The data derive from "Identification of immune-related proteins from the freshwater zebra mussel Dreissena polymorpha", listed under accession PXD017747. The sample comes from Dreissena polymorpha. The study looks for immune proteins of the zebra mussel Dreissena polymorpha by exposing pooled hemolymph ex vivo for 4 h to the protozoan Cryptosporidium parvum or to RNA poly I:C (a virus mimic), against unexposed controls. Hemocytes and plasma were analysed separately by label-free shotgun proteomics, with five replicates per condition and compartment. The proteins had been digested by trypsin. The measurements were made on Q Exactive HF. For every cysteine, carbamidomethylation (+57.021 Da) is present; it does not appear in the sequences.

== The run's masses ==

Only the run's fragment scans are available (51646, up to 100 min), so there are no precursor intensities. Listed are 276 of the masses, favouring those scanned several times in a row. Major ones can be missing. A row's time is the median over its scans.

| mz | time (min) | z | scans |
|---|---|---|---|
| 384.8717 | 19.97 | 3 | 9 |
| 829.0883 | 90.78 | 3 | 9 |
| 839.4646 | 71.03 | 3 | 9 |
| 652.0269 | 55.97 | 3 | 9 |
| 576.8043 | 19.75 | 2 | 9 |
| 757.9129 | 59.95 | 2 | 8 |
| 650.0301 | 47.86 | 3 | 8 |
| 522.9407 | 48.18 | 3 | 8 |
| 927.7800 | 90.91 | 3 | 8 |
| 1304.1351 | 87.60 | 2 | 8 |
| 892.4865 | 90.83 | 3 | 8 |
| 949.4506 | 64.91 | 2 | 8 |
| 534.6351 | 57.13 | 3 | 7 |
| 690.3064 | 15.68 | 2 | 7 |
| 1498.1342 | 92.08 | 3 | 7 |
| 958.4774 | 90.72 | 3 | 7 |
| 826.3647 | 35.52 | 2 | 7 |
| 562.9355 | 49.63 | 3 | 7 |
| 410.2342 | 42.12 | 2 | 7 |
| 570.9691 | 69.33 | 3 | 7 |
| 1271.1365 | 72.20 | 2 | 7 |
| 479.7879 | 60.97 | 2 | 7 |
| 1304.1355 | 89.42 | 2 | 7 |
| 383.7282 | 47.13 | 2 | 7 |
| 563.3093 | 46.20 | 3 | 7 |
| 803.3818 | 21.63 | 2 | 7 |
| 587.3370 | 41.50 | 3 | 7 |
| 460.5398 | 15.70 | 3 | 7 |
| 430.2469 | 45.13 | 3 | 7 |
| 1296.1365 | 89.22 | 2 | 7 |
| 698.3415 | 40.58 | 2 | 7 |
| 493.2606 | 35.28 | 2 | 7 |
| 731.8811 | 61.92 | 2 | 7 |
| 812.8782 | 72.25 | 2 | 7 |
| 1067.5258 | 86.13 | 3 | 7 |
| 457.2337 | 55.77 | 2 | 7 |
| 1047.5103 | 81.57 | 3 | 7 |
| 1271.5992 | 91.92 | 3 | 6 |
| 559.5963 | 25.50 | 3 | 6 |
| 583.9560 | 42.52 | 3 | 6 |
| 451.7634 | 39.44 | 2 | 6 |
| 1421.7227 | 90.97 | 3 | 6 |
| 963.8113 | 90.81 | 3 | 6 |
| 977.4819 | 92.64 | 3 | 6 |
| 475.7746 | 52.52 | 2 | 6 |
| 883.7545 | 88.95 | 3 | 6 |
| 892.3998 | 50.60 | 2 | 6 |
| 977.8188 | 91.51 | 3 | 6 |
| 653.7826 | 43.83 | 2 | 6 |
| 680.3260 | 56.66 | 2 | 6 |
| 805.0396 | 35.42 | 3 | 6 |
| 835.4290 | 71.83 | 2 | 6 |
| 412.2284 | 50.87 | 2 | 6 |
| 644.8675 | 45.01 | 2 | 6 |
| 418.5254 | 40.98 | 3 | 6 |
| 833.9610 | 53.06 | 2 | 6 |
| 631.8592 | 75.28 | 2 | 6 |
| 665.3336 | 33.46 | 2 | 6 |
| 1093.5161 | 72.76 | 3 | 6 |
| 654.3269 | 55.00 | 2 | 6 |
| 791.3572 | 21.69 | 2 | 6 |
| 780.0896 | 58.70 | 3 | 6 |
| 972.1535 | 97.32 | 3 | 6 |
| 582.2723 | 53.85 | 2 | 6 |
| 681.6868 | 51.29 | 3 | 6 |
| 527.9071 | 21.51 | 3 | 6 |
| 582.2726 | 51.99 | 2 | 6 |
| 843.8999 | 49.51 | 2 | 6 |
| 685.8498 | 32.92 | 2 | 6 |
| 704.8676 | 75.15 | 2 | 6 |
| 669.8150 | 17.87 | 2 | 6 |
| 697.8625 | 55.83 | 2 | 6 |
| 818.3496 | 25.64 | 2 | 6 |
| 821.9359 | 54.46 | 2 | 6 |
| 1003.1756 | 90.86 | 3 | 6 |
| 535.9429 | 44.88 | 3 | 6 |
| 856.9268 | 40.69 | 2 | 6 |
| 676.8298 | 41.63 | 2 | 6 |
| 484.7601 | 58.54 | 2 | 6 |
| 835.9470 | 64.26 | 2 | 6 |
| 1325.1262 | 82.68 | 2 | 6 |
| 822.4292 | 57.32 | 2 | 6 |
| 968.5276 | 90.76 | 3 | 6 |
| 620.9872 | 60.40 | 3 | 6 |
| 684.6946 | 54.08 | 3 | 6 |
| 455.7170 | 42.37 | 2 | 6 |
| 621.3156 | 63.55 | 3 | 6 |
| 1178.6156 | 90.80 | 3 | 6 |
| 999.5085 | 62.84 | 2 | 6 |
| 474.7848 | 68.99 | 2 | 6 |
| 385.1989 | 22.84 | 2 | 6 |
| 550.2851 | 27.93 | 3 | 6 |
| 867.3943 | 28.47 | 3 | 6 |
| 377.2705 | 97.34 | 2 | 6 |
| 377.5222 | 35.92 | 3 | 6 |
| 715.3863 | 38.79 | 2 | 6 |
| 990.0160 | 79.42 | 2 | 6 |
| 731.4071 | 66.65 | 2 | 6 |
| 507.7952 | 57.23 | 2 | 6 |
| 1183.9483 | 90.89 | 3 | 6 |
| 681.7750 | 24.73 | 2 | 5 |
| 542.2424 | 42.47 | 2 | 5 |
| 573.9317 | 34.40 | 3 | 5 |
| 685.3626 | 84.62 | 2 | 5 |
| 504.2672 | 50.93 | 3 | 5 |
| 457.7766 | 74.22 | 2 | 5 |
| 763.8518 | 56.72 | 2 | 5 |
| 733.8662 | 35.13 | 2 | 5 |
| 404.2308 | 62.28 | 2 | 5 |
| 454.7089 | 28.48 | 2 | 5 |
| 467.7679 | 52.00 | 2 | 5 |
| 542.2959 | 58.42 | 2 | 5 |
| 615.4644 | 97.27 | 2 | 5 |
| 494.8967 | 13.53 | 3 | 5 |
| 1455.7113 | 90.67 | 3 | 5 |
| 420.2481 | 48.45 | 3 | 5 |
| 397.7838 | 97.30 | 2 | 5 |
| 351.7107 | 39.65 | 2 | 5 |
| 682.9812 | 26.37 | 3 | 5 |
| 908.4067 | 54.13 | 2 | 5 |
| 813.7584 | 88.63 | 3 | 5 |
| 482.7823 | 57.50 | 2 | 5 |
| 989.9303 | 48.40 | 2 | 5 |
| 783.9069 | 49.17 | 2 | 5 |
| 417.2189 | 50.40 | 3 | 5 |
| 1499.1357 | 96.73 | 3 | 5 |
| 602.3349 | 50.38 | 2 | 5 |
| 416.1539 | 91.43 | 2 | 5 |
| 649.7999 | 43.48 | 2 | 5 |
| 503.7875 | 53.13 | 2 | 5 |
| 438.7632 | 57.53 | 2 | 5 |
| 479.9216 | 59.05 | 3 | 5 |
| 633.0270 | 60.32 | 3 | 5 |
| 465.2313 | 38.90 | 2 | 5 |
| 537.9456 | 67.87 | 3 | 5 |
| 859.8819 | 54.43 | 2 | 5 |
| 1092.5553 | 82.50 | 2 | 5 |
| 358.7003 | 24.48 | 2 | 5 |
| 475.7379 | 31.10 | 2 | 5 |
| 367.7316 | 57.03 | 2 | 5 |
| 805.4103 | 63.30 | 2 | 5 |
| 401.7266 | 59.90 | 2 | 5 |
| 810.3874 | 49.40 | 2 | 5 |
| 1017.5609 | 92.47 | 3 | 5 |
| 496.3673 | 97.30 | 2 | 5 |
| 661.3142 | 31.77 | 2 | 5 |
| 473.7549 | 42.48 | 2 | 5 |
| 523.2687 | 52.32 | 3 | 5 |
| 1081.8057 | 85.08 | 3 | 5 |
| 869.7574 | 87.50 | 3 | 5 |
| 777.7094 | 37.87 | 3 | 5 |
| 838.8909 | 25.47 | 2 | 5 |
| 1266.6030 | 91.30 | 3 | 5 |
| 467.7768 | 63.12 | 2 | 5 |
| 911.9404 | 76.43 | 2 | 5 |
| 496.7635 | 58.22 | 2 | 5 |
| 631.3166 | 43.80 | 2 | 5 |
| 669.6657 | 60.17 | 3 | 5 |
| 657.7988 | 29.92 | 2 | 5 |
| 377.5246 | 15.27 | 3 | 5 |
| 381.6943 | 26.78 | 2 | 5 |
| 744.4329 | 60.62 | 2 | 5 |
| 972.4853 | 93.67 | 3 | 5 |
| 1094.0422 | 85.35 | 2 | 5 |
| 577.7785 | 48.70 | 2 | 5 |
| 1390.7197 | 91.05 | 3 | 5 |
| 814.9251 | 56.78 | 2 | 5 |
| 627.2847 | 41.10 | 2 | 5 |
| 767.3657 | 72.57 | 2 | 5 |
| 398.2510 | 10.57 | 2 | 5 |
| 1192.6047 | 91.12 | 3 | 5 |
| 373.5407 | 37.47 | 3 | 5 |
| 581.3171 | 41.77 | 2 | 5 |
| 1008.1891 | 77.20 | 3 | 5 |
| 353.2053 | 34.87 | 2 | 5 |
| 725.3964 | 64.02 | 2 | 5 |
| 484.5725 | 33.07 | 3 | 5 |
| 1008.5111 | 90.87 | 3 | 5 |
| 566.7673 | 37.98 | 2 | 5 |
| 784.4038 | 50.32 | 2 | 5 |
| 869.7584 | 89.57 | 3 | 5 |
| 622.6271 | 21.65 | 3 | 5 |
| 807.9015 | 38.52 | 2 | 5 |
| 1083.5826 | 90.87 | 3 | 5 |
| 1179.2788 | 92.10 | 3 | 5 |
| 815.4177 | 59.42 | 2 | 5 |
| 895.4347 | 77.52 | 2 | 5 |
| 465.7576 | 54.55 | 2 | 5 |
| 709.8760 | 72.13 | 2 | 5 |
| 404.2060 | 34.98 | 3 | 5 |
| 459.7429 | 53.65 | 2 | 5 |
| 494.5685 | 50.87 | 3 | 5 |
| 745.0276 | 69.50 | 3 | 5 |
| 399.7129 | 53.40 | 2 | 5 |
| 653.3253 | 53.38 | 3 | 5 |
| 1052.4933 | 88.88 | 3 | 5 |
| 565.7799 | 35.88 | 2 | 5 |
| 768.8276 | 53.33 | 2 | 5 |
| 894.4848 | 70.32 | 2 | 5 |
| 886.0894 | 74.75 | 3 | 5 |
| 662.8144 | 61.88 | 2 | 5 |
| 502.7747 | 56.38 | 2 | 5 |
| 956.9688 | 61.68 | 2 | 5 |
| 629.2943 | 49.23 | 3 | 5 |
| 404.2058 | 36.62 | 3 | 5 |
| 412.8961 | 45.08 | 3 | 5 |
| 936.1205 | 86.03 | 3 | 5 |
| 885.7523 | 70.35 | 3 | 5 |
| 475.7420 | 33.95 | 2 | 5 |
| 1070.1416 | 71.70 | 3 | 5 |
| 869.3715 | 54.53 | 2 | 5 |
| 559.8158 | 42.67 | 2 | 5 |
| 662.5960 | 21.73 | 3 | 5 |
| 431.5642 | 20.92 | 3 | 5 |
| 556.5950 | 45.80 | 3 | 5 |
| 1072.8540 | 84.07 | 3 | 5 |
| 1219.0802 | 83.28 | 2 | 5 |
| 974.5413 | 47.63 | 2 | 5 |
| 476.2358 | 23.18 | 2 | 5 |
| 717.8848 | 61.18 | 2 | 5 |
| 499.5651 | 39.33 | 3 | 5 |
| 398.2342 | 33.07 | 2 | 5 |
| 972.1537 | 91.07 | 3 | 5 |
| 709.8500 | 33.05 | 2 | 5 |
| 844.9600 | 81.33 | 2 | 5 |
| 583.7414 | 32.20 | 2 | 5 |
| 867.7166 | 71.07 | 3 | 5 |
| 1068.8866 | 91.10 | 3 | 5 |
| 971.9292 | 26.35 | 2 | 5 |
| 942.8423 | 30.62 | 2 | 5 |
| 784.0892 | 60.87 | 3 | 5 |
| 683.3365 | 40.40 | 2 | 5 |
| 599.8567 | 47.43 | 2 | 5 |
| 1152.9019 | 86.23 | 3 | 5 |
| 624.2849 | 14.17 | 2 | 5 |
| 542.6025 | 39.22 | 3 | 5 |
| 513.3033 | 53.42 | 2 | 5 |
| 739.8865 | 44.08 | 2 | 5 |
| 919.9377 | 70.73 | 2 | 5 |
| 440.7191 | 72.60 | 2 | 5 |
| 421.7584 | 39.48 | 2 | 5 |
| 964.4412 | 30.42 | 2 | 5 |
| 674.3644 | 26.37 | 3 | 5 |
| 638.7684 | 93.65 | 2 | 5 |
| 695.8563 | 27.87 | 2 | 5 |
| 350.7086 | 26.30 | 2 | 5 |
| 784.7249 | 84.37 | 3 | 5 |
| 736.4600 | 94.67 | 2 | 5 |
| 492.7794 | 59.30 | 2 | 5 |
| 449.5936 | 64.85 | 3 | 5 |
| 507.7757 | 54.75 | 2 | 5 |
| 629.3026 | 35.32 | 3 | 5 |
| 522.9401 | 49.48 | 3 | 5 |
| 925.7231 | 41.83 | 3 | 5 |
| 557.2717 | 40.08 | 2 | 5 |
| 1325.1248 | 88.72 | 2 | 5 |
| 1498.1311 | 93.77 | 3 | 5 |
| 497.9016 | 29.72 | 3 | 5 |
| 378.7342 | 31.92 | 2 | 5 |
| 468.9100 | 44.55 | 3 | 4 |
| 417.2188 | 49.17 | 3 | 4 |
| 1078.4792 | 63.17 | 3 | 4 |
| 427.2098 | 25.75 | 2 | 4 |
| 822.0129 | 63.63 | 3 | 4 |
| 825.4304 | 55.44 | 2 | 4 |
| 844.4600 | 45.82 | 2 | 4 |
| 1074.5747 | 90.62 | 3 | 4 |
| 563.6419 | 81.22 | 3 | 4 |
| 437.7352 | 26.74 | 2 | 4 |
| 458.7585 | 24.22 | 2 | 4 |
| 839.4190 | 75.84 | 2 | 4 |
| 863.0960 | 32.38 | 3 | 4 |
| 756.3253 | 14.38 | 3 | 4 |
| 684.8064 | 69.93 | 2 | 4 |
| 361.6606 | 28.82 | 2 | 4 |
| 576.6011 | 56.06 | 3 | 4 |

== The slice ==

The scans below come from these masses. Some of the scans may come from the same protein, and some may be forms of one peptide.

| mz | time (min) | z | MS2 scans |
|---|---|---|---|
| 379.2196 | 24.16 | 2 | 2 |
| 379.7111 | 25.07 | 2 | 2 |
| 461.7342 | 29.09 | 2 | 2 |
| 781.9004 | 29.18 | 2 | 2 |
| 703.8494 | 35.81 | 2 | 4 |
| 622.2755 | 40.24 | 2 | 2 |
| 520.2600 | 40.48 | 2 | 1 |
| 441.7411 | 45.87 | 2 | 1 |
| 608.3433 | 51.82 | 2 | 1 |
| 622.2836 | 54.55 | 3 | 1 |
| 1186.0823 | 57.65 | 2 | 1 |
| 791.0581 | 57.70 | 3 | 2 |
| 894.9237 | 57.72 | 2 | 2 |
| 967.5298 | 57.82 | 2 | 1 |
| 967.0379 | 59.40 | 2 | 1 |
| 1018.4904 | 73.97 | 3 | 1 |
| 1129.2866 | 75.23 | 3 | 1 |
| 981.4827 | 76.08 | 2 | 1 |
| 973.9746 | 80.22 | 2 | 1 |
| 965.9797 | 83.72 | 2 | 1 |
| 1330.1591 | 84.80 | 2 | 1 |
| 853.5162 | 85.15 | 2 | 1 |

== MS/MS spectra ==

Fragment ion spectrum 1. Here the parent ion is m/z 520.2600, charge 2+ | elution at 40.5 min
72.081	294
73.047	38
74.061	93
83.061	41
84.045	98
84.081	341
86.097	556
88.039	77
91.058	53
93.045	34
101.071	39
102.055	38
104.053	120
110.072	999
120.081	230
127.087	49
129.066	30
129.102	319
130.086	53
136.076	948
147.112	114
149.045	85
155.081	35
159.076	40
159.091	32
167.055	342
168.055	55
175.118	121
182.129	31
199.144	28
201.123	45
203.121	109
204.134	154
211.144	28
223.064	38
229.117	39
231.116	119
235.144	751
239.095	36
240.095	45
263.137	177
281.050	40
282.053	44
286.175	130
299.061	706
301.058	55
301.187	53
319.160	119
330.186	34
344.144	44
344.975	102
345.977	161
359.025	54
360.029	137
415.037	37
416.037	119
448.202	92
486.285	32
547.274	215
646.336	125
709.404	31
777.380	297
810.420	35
Peak identities: 147.112 y1; 204.134 y2; 319.160 y3; 448.202 y4; 547.274 y5; 646.336 y6; 777.380 y7; 263.137 b2; 129.102 y1-H2O; 130.086 y1-NH3; 235.144 a2; 330.186 internal-VMV; 344.144 internal-VED; 72.081 imm(V); 84.045 imm(E-H2O); 84.081 imm(K-NH3); 88.039 imm(D); 102.055 imm(E); 104.053 imm(M); 136.076 imm(Y)
Assignment: YVMVVEDGK
Assignment confidence: 99%

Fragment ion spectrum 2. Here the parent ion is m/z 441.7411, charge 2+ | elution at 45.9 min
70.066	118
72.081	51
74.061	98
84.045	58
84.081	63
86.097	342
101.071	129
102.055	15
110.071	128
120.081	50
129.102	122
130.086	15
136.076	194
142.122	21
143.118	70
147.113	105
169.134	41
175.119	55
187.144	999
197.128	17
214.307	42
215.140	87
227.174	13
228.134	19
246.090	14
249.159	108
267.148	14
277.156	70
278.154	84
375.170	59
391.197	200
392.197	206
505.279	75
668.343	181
Peak identities: 147.113 y1; 278.154 y2; 392.197 y3; 505.279 y4; 668.343 y5; 215.140 b2; 129.102 y1-H2O; 130.086 y1-NH3; 375.170 y3-NH3; 197.128 b2-H2O; 74.061 a1; 187.144 a2; 228.134 internal-IN; 246.090 internal-NM; 249.159 internal-LY-CO; 277.156 internal-LY; 391.197 internal-YIN; 84.081 imm(K-NH3); 86.097 imm(L/I); 136.076 imm(Y)
Assignment: TLYINMK
Assignment confidence: 99%

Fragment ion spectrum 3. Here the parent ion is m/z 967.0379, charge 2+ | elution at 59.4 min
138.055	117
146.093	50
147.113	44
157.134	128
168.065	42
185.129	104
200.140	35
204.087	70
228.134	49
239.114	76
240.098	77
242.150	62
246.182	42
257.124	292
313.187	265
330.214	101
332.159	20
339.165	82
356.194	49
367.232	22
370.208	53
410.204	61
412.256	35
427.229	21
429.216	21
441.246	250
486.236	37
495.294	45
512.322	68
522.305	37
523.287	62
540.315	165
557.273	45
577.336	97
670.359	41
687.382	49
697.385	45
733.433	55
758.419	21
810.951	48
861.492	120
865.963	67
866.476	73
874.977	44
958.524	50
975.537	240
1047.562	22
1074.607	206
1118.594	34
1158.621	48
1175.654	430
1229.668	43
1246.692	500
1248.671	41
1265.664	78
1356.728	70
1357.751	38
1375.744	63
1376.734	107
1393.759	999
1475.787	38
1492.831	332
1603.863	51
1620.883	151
Peak identities: 147.113 y1; 246.182 y2; 577.336 y5; 733.433 y6; 861.492 y8; 975.537 y9; 1074.607 y10; 1175.654 y11; 1246.692 y12; 1393.759 y13; 697.385 y13^2; 1492.831 y14; 1620.883 y15; 810.951 y15^2; 874.977 y16^2; 185.129 b2; 313.187 b3; 441.246 b4; 540.315 b5; 687.382 b6; 758.419 b7; 1356.728 b13; 1158.621 y11-NH3; 1229.668 y12-NH3; 1375.744 y13-H2O; 1376.734 y13-NH3; 1475.787 y14-NH3; 1603.863 y15-NH3; 865.963 y16-H2O^2; 522.305 b5-H2O; 523.287 b5-NH3; 670.359 b6-NH3; 157.134 a2; 512.322 a5; 200.140 internal-QV-CO; 228.134 internal-QV; 242.150 internal-LQ; 257.124 internal-QQ; 332.159 internal-PYA; 356.194 internal-QQV; 370.208 internal-LQQ
Assignment: ALQQVFATVNGARPYAVK
Assignment confidence: 99%

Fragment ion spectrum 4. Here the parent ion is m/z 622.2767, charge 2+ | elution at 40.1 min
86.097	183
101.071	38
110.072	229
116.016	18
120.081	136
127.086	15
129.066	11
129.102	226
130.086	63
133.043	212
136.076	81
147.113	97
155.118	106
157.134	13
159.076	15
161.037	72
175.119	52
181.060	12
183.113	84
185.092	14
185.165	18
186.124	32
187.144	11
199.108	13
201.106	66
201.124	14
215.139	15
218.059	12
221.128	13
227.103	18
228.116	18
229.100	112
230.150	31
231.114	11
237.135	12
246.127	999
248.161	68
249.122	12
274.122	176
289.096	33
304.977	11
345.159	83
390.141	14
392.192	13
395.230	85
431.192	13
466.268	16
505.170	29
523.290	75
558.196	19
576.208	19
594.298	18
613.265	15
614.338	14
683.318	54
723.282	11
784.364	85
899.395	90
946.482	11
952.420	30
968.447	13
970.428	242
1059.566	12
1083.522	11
Peak identities: 147.113 y1; 248.161 y2; 395.230 y3; 466.268 y4; 523.290 y5; 683.318 y6; 784.364 y7; 899.395 y8; 970.428 y9; 1083.522 y10; 274.122 b2; 345.159 b3; 129.102 y1-H2O; 130.086 y1-NH3; 230.150 y2-H2O; 952.420 y9-H2O; 133.043 a1; 246.127 a2; 613.265 parent-H2O^2; 101.071 internal-GA-CO; 129.066 internal-GA; 218.059 internal-CG; 221.128 internal-FT-CO; 231.114 internal-FT-H2O; 249.122 internal-FT; 289.096 internal-CGA; 86.097 imm(L/I); 120.081 imm(F)
Assignment: CLADTCGAFTK
Assignment confidence: 99%

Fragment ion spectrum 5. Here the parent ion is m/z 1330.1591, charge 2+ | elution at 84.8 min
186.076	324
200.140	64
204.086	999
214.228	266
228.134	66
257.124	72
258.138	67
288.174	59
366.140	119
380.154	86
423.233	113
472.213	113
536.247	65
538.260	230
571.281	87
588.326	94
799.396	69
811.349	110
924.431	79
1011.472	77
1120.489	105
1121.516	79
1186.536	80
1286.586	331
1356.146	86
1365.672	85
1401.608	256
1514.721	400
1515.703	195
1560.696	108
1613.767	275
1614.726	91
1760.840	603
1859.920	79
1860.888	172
Peak identities: 423.233 y3; 538.260 y4; 811.349 y7; 924.431 y8; 1011.472 y9; 1286.586 y12; 1401.608 y13; 1514.721 y14; 1613.767 y15; 1760.840 y16; 1859.920 y17; 472.213 b4; 571.281 b5; 799.396 b7; 200.140 internal-QV-CO; 228.134 internal-QV; 257.124 internal-QQ
Assignment: TNQQVDLVFVLDTSSSLSADDFTR at M+1
Assignment confidence: 90%

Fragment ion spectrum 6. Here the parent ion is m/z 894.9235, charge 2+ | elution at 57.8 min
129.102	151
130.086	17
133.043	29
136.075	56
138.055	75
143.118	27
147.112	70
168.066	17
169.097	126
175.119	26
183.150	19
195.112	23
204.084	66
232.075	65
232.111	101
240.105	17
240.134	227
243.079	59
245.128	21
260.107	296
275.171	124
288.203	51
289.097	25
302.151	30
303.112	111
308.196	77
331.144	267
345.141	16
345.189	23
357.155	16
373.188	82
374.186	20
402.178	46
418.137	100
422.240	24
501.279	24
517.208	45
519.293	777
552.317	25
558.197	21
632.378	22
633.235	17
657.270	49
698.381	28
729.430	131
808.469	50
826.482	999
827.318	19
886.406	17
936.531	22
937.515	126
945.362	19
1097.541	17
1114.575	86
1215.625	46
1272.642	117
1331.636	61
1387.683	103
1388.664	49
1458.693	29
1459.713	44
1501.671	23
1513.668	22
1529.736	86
Peak identities: nothing assigned
Assignment: unknown

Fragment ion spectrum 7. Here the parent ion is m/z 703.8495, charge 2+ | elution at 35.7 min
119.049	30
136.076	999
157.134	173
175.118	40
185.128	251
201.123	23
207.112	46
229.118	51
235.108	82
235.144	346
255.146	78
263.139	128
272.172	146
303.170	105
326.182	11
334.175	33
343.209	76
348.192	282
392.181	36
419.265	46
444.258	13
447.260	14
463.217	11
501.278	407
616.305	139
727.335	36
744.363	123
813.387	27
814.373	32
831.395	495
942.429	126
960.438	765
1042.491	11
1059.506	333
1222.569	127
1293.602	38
Peak identities: 175.118 y1; 272.172 y2; 343.209 y3; 444.258 y4; 501.278 y5; 616.305 y6; 744.363 y7; 831.395 y8; 960.438 y9; 1059.506 y10; 1222.569 y11; 1293.602 y12; 185.128 b2; 348.192 b3; 447.260 b4; 255.146 y2-NH3; 326.182 y3-NH3; 727.335 y7-NH3; 813.387 y8-H2O; 814.373 y8-NH3; 942.429 y9-H2O; 157.134 a2; 419.265 a4; 201.123 internal-VE-CO; 207.112 internal-AY-CO; 229.118 internal-VE; 235.108 internal-AY; 235.144 internal-YV-CO; 263.139 internal-YV; 334.175 internal-AYV; 392.181 internal-YVE; 463.217 internal-AYVE; 136.076 imm(Y)
Assignment: LAYVESQDGTAPR
Assignment confidence: 99%

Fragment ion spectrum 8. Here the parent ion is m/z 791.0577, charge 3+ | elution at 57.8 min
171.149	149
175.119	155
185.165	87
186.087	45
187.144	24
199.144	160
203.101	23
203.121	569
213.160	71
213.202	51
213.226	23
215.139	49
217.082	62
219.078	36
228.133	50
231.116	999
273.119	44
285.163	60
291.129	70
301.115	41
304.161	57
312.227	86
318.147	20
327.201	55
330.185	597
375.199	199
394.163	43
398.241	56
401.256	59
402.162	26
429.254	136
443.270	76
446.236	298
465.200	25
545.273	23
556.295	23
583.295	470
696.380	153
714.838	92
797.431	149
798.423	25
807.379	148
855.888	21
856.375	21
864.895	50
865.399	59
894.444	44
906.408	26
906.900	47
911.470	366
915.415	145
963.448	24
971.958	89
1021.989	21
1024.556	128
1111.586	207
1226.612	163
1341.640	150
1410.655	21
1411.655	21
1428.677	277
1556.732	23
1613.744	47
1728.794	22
Peak identities: 175.119 y1; 304.161 y2; 375.199 y3; 446.236 y4; 583.295 y5; 696.380 y6; 797.431 y7; 911.470 y8; 1024.556 y9; 1111.586 y10; 556.295 y10^2; 1226.612 y11; 1341.640 y12; 1428.677 y13; 714.838 y13^2; 1556.732 y14; 1613.744 y15; 807.379 y15^2; 1728.794 y16; 864.895 y16^2; 915.415 y17^2; 971.958 y18^2; 231.116 b2; 330.185 b3; 429.254 b4; 894.444 y8-NH3; 1410.655 y13-H2O; 1411.655 y13-NH3; 855.888 y16-H2O^2; 856.375 y16-NH3^2; 906.408 y17-H2O^2; 906.900 y17-NH3^2; 203.121 a2; 401.256 a4; 171.149 internal-VV-CO; 185.165 internal-VI-CO; 186.087 internal-GQ; 187.144 internal-IT-CO; 199.144 internal-VV; 213.160 internal-VI; 215.139 internal-IT; 217.082 internal-TD; 228.133 internal-IN; 273.119 internal-GQS; 301.115 internal-DGQ; 312.227 internal-VVI; 402.162 internal-TDGQ; 443.270 internal-MVVI; 865.399 y16^2 isotope
Assignment: VMVVITDGQSDDSINTLHAAER
Assignment confidence: 99%

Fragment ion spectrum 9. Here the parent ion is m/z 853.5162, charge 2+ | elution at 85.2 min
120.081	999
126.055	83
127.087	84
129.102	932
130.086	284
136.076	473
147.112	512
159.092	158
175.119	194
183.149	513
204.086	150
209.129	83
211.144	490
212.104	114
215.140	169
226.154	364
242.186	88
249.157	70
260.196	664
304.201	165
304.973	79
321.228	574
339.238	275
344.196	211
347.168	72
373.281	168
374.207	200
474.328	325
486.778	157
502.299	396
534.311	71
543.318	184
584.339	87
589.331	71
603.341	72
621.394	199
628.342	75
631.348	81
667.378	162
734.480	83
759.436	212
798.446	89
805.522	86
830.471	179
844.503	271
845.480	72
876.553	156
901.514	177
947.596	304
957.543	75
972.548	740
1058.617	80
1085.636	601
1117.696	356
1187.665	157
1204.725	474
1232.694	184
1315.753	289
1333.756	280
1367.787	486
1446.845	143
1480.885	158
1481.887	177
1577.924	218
Peak identities: 147.112 y1; 260.196 y2; 373.281 y3; 474.328 y4; 621.394 y5; 734.480 y6; 805.522 y7; 876.553 y8; 947.596 y9; 1117.696 y11; 1204.725 y12; 1367.787 y13; 1480.885 y14; 1577.924 y15; 226.154 b2; 339.238 b3; 502.299 b4; 589.331 b5; 759.436 b7; 830.471 b8; 901.514 b9; 972.548 b10; 486.778 b10^2; 1085.636 b11; 543.318 b11^2; 1232.694 b12; 1333.756 b13; 667.378 b13^2; 1446.845 b14; 129.102 y1-H2O; 130.086 y1-NH3; 242.186 y2-H2O; 209.129 b2-NH3; 321.228 b3-H2O; 628.342 b6-H2O; 534.311 b11-H2O^2; 1315.753 b13-H2O; 844.503 parent-H2O^2; 183.149 internal-PL-CO; 211.144 internal-PL; 215.140 internal-TI; 374.207 internal-PLY; 631.348 internal-PLYSGI; 120.081 imm(F); 136.076 imm(Y); 1481.887 y14 isotope
Assignment: KPLYSGIAAALFTILK
Assignment confidence: 99%

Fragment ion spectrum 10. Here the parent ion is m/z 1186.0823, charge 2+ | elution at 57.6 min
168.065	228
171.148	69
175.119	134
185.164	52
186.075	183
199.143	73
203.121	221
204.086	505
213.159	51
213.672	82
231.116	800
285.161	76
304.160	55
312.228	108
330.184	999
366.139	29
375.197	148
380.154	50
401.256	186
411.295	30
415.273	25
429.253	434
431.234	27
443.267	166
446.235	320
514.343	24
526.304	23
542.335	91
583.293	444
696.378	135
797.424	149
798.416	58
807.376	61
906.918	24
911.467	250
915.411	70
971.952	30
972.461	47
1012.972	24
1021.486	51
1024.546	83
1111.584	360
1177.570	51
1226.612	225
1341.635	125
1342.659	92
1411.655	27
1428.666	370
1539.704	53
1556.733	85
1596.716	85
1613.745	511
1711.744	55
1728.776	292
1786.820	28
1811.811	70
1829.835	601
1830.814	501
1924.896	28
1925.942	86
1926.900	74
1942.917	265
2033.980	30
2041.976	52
The same neutral mass as scan 8, at another charge and at about the same time. Recurring here: that scan's y12, y13, y14, y15, y15^2, y16, y17^2 and y18^2.
Peak identities: 175.119 y1; 304.160 y2; 375.197 y3; 446.235 y4; 583.293 y5; 696.378 y6; 797.424 y7; 911.467 y8; 1024.546 y9; 1111.584 y10; 1226.612 y11; 1341.635 y12; 1428.666 y13; 1556.733 y14; 1613.745 y15; 807.376 y15^2; 1728.776 y16; 1829.835 y17; 915.411 y17^2; 1942.917 y18; 971.952 y18^2; 2041.976 y19; 1021.486 y19^2; 231.116 b2; 330.184 b3; 429.253 b4; 542.335 b5; 1539.704 y14-NH3; 1596.716 y15-NH3; 1711.744 y16-NH3; 1811.811 y17-H2O; 1924.896 y18-H2O; 1012.972 y19-NH3^2; 203.121 a2; 401.256 a4; 514.343 a5; 1177.570 parent-NH3^2; 171.148 internal-VV-CO; 185.164 internal-VI-CO; 199.143 internal-VV; 213.159 internal-VI; 312.228 internal-VVI; 443.267 internal-MVVI; 972.461 y18^2 isotope
Assignment: VMVVITDGQSDDSINTLHAAER
Assignment confidence: 99%

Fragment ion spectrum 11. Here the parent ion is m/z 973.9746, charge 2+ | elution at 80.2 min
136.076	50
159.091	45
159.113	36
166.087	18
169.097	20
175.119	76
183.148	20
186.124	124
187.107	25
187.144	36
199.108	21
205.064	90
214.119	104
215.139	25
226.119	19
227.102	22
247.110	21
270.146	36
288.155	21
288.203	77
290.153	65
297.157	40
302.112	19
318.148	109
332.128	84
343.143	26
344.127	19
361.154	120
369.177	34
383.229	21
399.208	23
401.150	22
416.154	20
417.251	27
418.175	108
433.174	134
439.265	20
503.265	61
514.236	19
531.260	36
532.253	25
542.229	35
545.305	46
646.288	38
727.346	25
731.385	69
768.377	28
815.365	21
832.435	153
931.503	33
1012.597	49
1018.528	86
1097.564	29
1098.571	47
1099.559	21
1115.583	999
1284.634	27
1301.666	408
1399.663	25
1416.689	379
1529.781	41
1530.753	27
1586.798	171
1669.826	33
Peak identities: 175.119 y1; 288.203 y2; 417.251 y3; 545.305 y4; 731.385 y5; 832.435 y6; 931.503 y7; 1018.528 y8; 1115.583 y9; 1301.666 y10; 1416.689 y11; 1529.781 y12; 1586.798 y13; 214.119 b2; 361.154 b3; 418.175 b4; 531.260 b5; 646.288 b6; 1097.564 y9-H2O; 1098.571 y9-NH3; 1284.634 y10-NH3; 1399.663 y11-NH3; 1669.826 y14-CH4SO; 297.157 b3-CH4SO; 343.143 b3-H2O; 344.127 b3-NH3; 401.150 b4-NH3; 514.236 b5-NH3; 186.124 a2; 503.265 a5; 159.113 internal-SV-CO; 169.097 internal-SV-H2O; 187.107 internal-SV; 205.064 internal-M[Oxidation]G; 247.110 internal-VM[Oxidation]; 270.146 internal-SVT-H2O; 288.155 internal-SVT; 302.112 internal-DW; 318.148 internal-M[Oxidation]GI; 433.174 internal-M[Oxidation]GID; 159.091 imm(W)
Assignment: NVM[Oxidation]GIDWPSVTWQELR
Assignment confidence: 99%

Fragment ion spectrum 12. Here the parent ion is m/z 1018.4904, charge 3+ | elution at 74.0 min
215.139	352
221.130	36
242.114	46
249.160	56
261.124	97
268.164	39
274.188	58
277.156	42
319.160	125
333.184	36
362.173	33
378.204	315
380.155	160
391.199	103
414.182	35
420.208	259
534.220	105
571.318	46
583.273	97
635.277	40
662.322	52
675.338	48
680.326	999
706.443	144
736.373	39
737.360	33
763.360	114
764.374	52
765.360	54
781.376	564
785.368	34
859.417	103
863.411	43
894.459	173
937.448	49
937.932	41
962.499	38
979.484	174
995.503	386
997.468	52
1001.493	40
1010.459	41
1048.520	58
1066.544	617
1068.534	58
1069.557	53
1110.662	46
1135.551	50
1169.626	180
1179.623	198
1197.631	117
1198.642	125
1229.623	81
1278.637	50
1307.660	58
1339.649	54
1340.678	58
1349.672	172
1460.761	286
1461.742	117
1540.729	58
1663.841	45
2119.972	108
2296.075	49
Peak identities: 319.160 y3; 420.208 y4; 583.273 y5; 680.326 y6; 781.376 y7; 894.459 y8; 995.503 y9; 1066.544 y10; 1179.623 y11; 1339.649 y12; 1540.729 y14; 215.139 b2; 378.204 b3; 736.373 b6; 979.484 b8; 1278.637 b11; 1349.672 b12; 675.338 b12^2; 662.322 y6-H2O; 763.360 y7-H2O; 1048.520 y10-H2O; 249.160 internal-LY-CO; 261.124 internal-PY; 277.156 internal-LY; 362.173 internal-TPY; 391.199 internal-YIN; 534.220 internal-PYTGD
Assignment: TLYINMKDPTTAYSNCIATITPYTGDK at M+1
Assignment confidence: 85%
Other contenders: TLYINMKDPTTAYSN[Deamidated]CIATITPYTGDK, 10%

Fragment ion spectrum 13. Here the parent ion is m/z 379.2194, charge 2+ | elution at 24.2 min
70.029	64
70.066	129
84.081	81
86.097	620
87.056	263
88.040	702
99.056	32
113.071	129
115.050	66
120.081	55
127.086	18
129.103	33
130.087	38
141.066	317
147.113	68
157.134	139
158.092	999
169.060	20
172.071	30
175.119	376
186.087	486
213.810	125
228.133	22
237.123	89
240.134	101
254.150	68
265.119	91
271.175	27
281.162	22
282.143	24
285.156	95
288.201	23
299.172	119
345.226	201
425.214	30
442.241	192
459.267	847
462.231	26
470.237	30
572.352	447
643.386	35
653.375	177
Peak identities: 175.119 y1; 288.201 y2; 345.226 y3; 459.267 y4; 572.352 y5; 643.386 y6; 186.087 b2; 299.172 b3; 470.237 b5; 442.241 y4-NH3; 169.060 b2-NH3; 281.162 b3-H2O; 282.143 b3-NH3; 87.056 a1; 158.092 a2; 271.175 a3; 172.071 internal-NG; 228.133 internal-IN; 285.156 internal-ING; 86.097 imm(L/I)
Assignment: NAINGIR
Assignment confidence: 99%

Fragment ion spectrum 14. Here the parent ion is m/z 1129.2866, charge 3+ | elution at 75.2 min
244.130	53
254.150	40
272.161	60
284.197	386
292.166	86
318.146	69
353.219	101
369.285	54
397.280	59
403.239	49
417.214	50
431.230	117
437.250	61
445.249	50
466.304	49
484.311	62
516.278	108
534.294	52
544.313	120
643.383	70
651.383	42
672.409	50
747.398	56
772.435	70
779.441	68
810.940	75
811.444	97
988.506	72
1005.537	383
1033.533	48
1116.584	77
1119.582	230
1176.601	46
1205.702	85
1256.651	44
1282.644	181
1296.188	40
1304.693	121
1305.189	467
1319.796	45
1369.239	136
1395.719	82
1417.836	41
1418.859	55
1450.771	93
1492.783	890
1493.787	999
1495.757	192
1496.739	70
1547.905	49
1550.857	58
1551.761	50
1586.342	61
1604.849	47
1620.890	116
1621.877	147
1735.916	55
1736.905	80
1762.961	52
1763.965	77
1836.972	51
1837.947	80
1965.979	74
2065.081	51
Peak identities: 1493.787 y13; 747.398 y13^2; 1621.877 y14; 811.444 y14^2; 1604.849 y14-NH3; 353.219 b3-H2O; 1495.757 b14-H2O; 1496.739 b14-NH3; 254.150 internal-ASI-H2O; 272.161 internal-ASI
Assignment: IKEDDILNASVVSEHIKHVASIFGIEIN[Deamidated]HR at M+1
Assignment confidence: 40%
Other contenders: something else, 60%

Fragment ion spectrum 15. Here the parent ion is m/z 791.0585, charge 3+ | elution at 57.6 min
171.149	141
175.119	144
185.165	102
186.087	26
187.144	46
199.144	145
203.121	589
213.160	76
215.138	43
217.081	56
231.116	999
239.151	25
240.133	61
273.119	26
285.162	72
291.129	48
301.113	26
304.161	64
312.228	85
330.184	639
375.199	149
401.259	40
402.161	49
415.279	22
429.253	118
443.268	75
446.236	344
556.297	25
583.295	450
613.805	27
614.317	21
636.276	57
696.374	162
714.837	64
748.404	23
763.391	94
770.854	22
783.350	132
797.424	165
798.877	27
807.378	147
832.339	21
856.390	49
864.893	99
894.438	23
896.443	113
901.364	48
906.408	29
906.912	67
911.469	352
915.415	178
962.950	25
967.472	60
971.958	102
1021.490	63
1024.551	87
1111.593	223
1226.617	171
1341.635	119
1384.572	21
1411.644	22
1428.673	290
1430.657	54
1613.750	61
The same precursor as scan 8 and at about the same time. Recurring here: that scan's y12, y13, y13^2, y15, y15^2, y16^2, y17^2 and y18^2.
Peak identities: 175.119 y1; 304.161 y2; 375.199 y3; 446.236 y4; 583.295 y5; 696.374 y6; 797.424 y7; 911.469 y8; 1024.551 y9; 1111.593 y10; 556.297 y10^2; 1226.617 y11; 613.805 y11^2; 1341.635 y12; 1428.673 y13; 714.837 y13^2; 1613.750 y15; 807.378 y15^2; 864.893 y16^2; 915.415 y17^2; 971.958 y18^2; 1021.490 y19^2; 231.116 b2; 330.184 b3; 429.253 b4; 894.438 y8-NH3; 1411.644 y13-NH3; 906.408 y17-H2O^2; 906.912 y17-NH3^2; 962.950 y18-H2O^2; 203.121 a2; 401.259 a4; 171.149 internal-VV-CO; 185.165 internal-VI-CO; 186.087 internal-GQ; 187.144 internal-IT-CO; 199.144 internal-VV; 213.160 internal-VI; 215.138 internal-IT; 217.081 internal-TD; 273.119 internal-GQS; 301.113 internal-DGQ; 312.228 internal-VVI; 402.161 internal-TDGQ; 443.268 internal-MVVI
Assignment: VMVVITDGQSDDSINTLHAAER
Assignment confidence: 99%

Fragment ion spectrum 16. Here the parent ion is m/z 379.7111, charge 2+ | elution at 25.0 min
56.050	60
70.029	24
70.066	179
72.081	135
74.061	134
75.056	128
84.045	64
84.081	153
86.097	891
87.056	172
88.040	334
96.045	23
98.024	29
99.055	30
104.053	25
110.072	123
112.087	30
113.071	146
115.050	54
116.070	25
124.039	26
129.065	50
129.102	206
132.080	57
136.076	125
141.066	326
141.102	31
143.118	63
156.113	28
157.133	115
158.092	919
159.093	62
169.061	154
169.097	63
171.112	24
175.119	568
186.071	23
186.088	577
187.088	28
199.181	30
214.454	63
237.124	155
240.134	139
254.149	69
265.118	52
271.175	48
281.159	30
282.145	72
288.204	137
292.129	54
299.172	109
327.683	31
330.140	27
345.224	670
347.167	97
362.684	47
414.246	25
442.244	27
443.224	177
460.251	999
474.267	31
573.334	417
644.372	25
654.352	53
Compared with scan 13, the neutral mass is about 0.98 Da heavier. Recurring here: scan 13's b2, b3, y1, y2 and y3. Shifted by that mass: scan 13's y4 to 460.251, y5 to 573.334, y6 to 644.372.
Peak identities: 175.119 y1; 288.204 y2; 345.224 y3; 460.251 y4; 573.334 y5; 644.372 y6; 186.088 b2; 299.172 b3; 442.244 y4-H2O; 443.224 y4-NH3; 169.061 b2-NH3; 281.159 b3-H2O; 282.145 b3-NH3; 87.056 a1; 158.092 a2; 271.175 a3; 143.118 internal-GI-CO; 171.112 internal-GI; 86.097 imm(L/I); 112.087 imm(R-NH3)
Assignment: NAIN[Deamidated]GIR
Assignment confidence: 99%

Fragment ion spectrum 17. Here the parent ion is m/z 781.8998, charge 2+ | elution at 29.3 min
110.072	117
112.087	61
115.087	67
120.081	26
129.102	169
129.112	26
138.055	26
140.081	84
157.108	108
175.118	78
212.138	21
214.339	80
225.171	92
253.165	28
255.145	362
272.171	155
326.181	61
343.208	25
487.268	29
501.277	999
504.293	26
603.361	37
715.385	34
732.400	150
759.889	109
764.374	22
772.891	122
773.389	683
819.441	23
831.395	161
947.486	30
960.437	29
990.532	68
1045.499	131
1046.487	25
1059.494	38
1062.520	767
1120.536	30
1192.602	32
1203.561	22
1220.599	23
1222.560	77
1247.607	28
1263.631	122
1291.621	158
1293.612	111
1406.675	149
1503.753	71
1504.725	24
Compared with scan 7, the neutral mass is about 156.10 Da heavier. The peaks in common include that scan's y2, y3, y5, y8, y9, y10, y11 and y12. Moved by the same mass: that scan's b3 to 504.293 (b4 here), b4 to 603.361 (b5 here).
Peak identities: 175.118 y1; 272.171 y2; 343.208 y3; 501.277 y5; 831.395 y8; 960.437 y9; 1059.494 y10; 1222.560 y11; 1293.612 y12; 1406.675 y13; 504.293 b4; 603.361 b5; 732.400 b6; 819.441 b7; 947.486 b8; 1062.520 b9; 1220.599 b11; 1291.621 b12; 157.108 y1-H2O; 255.145 y2-NH3; 326.181 y3-NH3; 253.165 b2-NH3; 487.268 b4-NH3; 715.385 b6-NH3; 1045.499 b9-NH3; 1203.561 b11-NH3; 129.112 a1; 1263.631 a12; 772.891 parent-H2O^2; 773.389 parent-NH3^2; 112.087 imm(R-NH3)
Assignment: RLAYVESQDGTAPR
Assignment confidence: 99%

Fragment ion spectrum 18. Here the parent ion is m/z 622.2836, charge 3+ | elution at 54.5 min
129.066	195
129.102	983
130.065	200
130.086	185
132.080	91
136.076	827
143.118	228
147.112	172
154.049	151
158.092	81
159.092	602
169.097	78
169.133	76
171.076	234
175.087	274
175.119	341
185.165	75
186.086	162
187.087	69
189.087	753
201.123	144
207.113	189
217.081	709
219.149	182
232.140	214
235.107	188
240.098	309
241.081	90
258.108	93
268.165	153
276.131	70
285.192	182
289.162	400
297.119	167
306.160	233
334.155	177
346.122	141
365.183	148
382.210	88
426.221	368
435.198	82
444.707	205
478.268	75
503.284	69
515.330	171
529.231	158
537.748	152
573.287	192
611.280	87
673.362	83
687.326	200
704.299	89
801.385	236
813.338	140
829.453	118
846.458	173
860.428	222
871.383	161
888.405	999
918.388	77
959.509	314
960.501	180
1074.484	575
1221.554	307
Peak identities: 175.119 y1; 232.140 y2; 289.162 y3; 426.221 y4; 573.287 y5; 687.326 y6; 888.405 y8; 444.707 y8^2; 1074.484 y9; 537.748 y9^2; 1221.554 y10; 611.280 y10^2; 217.081 b2; 346.122 b3; 158.092 y1-NH3; 871.383 y8-NH3; 529.231 y9-NH3^2; 189.087 a2; 186.086 internal-QG; 240.098 internal-EQ-H2O; 258.108 internal-EQ; 306.160 internal-FW-CO; 334.155 internal-FW; 159.092 imm(W)
Assignment: SEEQGIFWSNNFHGGR
Assignment confidence: 99%

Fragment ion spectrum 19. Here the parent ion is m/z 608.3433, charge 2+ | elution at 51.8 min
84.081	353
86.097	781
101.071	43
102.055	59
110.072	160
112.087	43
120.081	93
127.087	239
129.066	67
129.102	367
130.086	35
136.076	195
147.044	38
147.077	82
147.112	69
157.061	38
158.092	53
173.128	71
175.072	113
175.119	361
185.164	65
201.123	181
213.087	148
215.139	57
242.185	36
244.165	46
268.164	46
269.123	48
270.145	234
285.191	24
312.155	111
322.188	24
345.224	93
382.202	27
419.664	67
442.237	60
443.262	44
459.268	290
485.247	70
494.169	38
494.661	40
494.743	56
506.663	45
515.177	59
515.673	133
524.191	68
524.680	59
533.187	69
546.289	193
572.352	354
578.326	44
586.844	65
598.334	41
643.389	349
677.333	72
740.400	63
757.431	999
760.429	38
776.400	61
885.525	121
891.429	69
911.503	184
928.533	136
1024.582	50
Compared with scan 13, the neutral mass is about 458.25 Da heavier. Shared peaks include that scan's y1, y3, y4, y5 and y6.
Peak identities: 175.119 y1; 345.224 y3; 459.268 y4; 572.352 y5; 643.389 y6; 928.533 y8; 175.072 b2; 158.092 y1-NH3; 911.503 y8-NH3; 1024.582 y9-NH3; 157.061 b2-H2O; 270.145 b3-H2O; 740.400 b7-NH3; 147.077 a2; 173.128 internal-SL-CO; 201.123 internal-SL; 285.191 internal-LK[Carbamyl]; 86.097 imm(L/I); 112.087 imm(R-NH3)
Assignment: SSLK[Carbamyl]NAINGIR
Assignment confidence: 90%

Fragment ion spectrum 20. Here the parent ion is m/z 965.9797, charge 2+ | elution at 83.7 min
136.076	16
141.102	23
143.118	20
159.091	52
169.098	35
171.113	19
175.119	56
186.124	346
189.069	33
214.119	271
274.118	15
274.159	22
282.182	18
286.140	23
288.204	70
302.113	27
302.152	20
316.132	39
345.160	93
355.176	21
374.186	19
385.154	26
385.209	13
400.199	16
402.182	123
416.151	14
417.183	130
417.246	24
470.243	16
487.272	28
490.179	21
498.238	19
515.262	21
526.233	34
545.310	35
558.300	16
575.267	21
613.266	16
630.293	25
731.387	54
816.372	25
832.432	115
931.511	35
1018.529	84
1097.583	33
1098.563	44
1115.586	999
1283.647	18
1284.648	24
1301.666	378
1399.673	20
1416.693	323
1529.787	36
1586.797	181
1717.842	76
Against scan 11, this peptide measures about 15.99 Da lighter. Recurring here: scan 11's y5, y6, y8, y9, y10, y11, y12 and y13. Shifted by that mass: scan 11's b3 to 345.160, b4 to 402.182, b5 to 515.262, b6 to 630.293.
Peak identities: 175.119 y1; 288.204 y2; 417.246 y3; 545.310 y4; 731.387 y5; 832.432 y6; 1018.529 y8; 1115.586 y9; 558.300 y9^2; 1301.666 y10; 1416.693 y11; 1529.787 y12; 1586.797 y13; 1717.842 y14; 214.119 b2; 345.160 b3; 402.182 b4; 515.262 b5; 630.293 b6; 816.372 b7; 1097.583 y9-H2O; 1098.563 y9-NH3; 1283.647 y10-H2O; 1284.648 y10-NH3; 1399.673 y11-NH3; 385.154 b4-NH3; 498.238 b5-NH3; 613.266 b6-NH3; 186.124 a2; 374.186 a4; 487.272 a5; 143.118 internal-GI-CO; 171.113 internal-GI; 189.069 internal-MG; 274.118 internal-DW-CO; 286.140 internal-GID; 302.113 internal-DW; 302.152 internal-MGI; 385.209 internal-PSVT; 417.183 internal-MGID; 470.243 internal-WPSV; 159.091 imm(W)
Assignment: NVMGIDWPSVTWQELR
Assignment confidence: 99%

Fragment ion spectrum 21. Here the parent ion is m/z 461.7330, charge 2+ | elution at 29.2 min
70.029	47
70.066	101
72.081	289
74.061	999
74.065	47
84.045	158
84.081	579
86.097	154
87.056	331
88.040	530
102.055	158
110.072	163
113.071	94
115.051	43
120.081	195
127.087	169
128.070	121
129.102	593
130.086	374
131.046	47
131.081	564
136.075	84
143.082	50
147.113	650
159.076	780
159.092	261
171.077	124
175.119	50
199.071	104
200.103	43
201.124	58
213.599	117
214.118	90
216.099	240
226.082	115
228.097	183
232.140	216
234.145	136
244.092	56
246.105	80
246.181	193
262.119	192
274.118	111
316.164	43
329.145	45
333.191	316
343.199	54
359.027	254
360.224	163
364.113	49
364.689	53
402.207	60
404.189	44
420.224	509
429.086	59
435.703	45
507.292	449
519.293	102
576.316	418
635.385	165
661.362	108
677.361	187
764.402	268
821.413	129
Peak identities: 147.113 y1; 333.191 y2; 420.224 y3; 519.293 y4; 576.316 y5; 677.361 y6; 764.402 y7; 821.413 y8; 159.076 b2; 246.105 b3; 129.102 y1-H2O; 130.086 y1-NH3; 316.164 y2-NH3; 228.097 b3-H2O; 329.145 b4-H2O; 74.061 a1; 131.081 a2; 274.118 internal-SW; 72.081 imm(V); 84.081 imm(K-NH3); 159.092 imm(W)
Assignment: TGSTGVSWK
Assignment confidence: 90%

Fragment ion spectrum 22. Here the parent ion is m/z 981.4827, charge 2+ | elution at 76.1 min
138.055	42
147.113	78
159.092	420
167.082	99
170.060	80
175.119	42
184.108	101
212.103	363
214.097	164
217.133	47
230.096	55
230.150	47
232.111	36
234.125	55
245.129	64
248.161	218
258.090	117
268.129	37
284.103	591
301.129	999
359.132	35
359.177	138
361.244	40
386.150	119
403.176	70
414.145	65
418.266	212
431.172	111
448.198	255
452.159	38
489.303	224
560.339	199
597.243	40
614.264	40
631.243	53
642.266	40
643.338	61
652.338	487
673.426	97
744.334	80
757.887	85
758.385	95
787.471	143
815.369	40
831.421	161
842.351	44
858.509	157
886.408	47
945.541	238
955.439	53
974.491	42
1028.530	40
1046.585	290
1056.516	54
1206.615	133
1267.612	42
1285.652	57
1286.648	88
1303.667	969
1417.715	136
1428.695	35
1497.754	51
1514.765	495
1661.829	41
Peak identities: 147.113 y1; 248.161 y2; 361.244 y3; 418.266 y4; 489.303 y5; 560.339 y6; 673.426 y7; 787.471 y8; 858.509 y9; 945.541 y10; 1046.585 y11; 1206.615 y12; 1303.667 y13; 652.338 y13^2; 1417.715 y14; 1514.765 y15; 757.887 y15^2; 1661.829 y16; 831.421 y16^2; 301.129 b2; 448.198 b3; 230.150 y2-H2O; 1285.652 y13-H2O; 1286.648 y13-NH3; 643.338 y13-H2O^2; 284.103 b2-NH3; 431.172 b3-NH3; 642.266 b5-NH3; 184.108 internal-PN-CO; 212.103 internal-PN; 217.133 internal-FP-CO; 230.096 internal-PC-CO; 245.129 internal-FP; 258.090 internal-PC; 159.092 imm(W); 758.385 y15^2 isotope
Assignment: WNFPNPCTSANLAAGLTK
Assignment confidence: 99%

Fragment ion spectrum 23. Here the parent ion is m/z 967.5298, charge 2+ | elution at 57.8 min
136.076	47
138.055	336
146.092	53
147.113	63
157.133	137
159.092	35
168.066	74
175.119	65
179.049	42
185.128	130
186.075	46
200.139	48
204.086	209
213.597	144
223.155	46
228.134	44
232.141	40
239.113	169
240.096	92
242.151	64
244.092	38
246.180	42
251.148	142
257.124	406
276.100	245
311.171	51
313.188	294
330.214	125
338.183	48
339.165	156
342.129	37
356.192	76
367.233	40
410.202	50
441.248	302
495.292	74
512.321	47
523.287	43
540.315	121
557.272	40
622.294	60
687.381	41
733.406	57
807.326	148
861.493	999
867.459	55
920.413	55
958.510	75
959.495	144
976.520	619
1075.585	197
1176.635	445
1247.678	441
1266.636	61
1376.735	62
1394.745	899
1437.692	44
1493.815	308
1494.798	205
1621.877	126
Compared with scan 3, the neutral mass is about 0.98 Da heavier. Shared peaks include that scan's b2, b3, b4, b5, b6, y1, y2 and y8. Moved by the same mass: scan 3's y9 to 976.520, y10 to 1075.585, y11 to 1176.635, y12 to 1247.678, y13 to 1394.745.
Peak identities: 147.113 y1; 246.180 y2; 861.493 y8; 976.520 y9; 1075.585 y10; 1176.635 y11; 1247.678 y12; 1394.745 y13; 1493.815 y14; 1621.877 y15; 185.128 b2; 313.188 b3; 441.248 b4; 540.315 b5; 687.381 b6; 959.495 y9-NH3; 1376.735 y13-H2O; 523.287 b5-NH3; 157.133 a2; 512.321 a5; 958.510 parent-H2O^2; 200.139 internal-QV-CO; 228.134 internal-QV; 242.151 internal-LQ; 244.092 internal-N[Deamidated]GA; 257.124 internal-QQ; 356.192 internal-QQV; 136.076 imm(Y)
Assignment: ALQQVFATVN[Deamidated]GARPYAVK
Assignment confidence: 99%

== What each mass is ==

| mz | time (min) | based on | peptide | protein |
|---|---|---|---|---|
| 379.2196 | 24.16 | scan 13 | NAINGIR | Uncharacterized protein (A0A9D4ERL0) |
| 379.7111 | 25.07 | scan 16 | NAIN[Deamidated]GIR | Uncharacterized protein (A0A9D4ERL0) |
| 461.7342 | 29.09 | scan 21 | TGSTGVSWK | Uncharacterized protein (A0A9D4ERL0) |
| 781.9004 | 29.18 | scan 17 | RLAYVESQDGTAPR | Uncharacterized protein (A0A9D4ERL0) |
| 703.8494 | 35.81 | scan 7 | LAYVESQDGTAPR | Uncharacterized protein (A0A9D4ERL0) |
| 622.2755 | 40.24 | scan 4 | CLADTCGAFTK | Peroxiredoxin-5 (A0A9D4KR41) |
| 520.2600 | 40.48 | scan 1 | YVMVVEDGK | Peroxiredoxin-5 (A0A9D4KR41) |
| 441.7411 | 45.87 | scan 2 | TLYINMK | Uncharacterized protein (A0A9D4ERL0) |
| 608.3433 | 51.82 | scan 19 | SSLK[Carbamyl]NAINGIR | Uncharacterized protein (A0A9D4ERL0) |
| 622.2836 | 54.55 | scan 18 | SEEQGIFWSNNFHGGR | Uncharacterized protein (A0A9D4ERL0) |
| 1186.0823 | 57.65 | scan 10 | VMVVITDGQSDDSINTLHAAER | Uncharacterized protein (A0A9D4ERL0) |
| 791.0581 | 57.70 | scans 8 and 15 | VMVVITDGQSDDSINTLHAAER | Uncharacterized protein (A0A9D4ERL0) |
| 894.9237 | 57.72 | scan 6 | unknown | - |
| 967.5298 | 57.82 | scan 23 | ALQQVFATVN[Deamidated]GARPYAVK | Uncharacterized protein (A0A9D4ERL0) |
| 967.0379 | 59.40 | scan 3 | ALQQVFATVNGARPYAVK | Uncharacterized protein (A0A9D4ERL0) |
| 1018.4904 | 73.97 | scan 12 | TLYINMKDPTTAYSNCIATITPYTGDK at M+1 | Uncharacterized protein (A0A9D4ERL0) |
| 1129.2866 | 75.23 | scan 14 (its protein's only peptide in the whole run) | IKEDDILNASVVSEHIKHVASIFGIEIN[Deamidated]HR at M+1 (only a guess) | DZIP3-like HEPN domain-containing protein (A0A9D4DEJ8), if the peptide is right (rests on one peptide) |
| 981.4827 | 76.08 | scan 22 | WNFPNPCTSANLAAGLTK | Uncharacterized protein (A0A9D4ERL0) |
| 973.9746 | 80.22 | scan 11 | NVM[Oxidation]GIDWPSVTWQELR | Uncharacterized protein (A0A9D4ERL0) |
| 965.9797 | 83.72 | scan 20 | NVMGIDWPSVTWQELR | Uncharacterized protein (A0A9D4ERL0) |
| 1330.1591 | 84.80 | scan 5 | TNQQVDLVFVLDTSSSLSADDFTR at M+1 | Uncharacterized protein (A0A9D4ERL0) |
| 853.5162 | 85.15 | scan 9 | KPLYSGIAAALFTILK | Uncharacterized protein (A0A9D4ERL0) |

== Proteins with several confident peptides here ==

- Scans 1 and 4: 2 peptides of Peroxiredoxin-5 (DPMN_086553, A0A9D4KR41). These scans cover residues 127-137 and 157-165 of its 190 residues.
- Scans 2, 3, 5, 7, 8, 9, 10, 11, 12, 13, 15, 16, 17, 18, 19, 20, 21, 22 and 23: 14 peptides of Uncharacterized protein (DPMN_163179, A0A9D4ERL0). These scans cover residues 60-73, 109-165, 183-206, 249-259, 274-313, 446-472 and 499-516 of its 724 residues.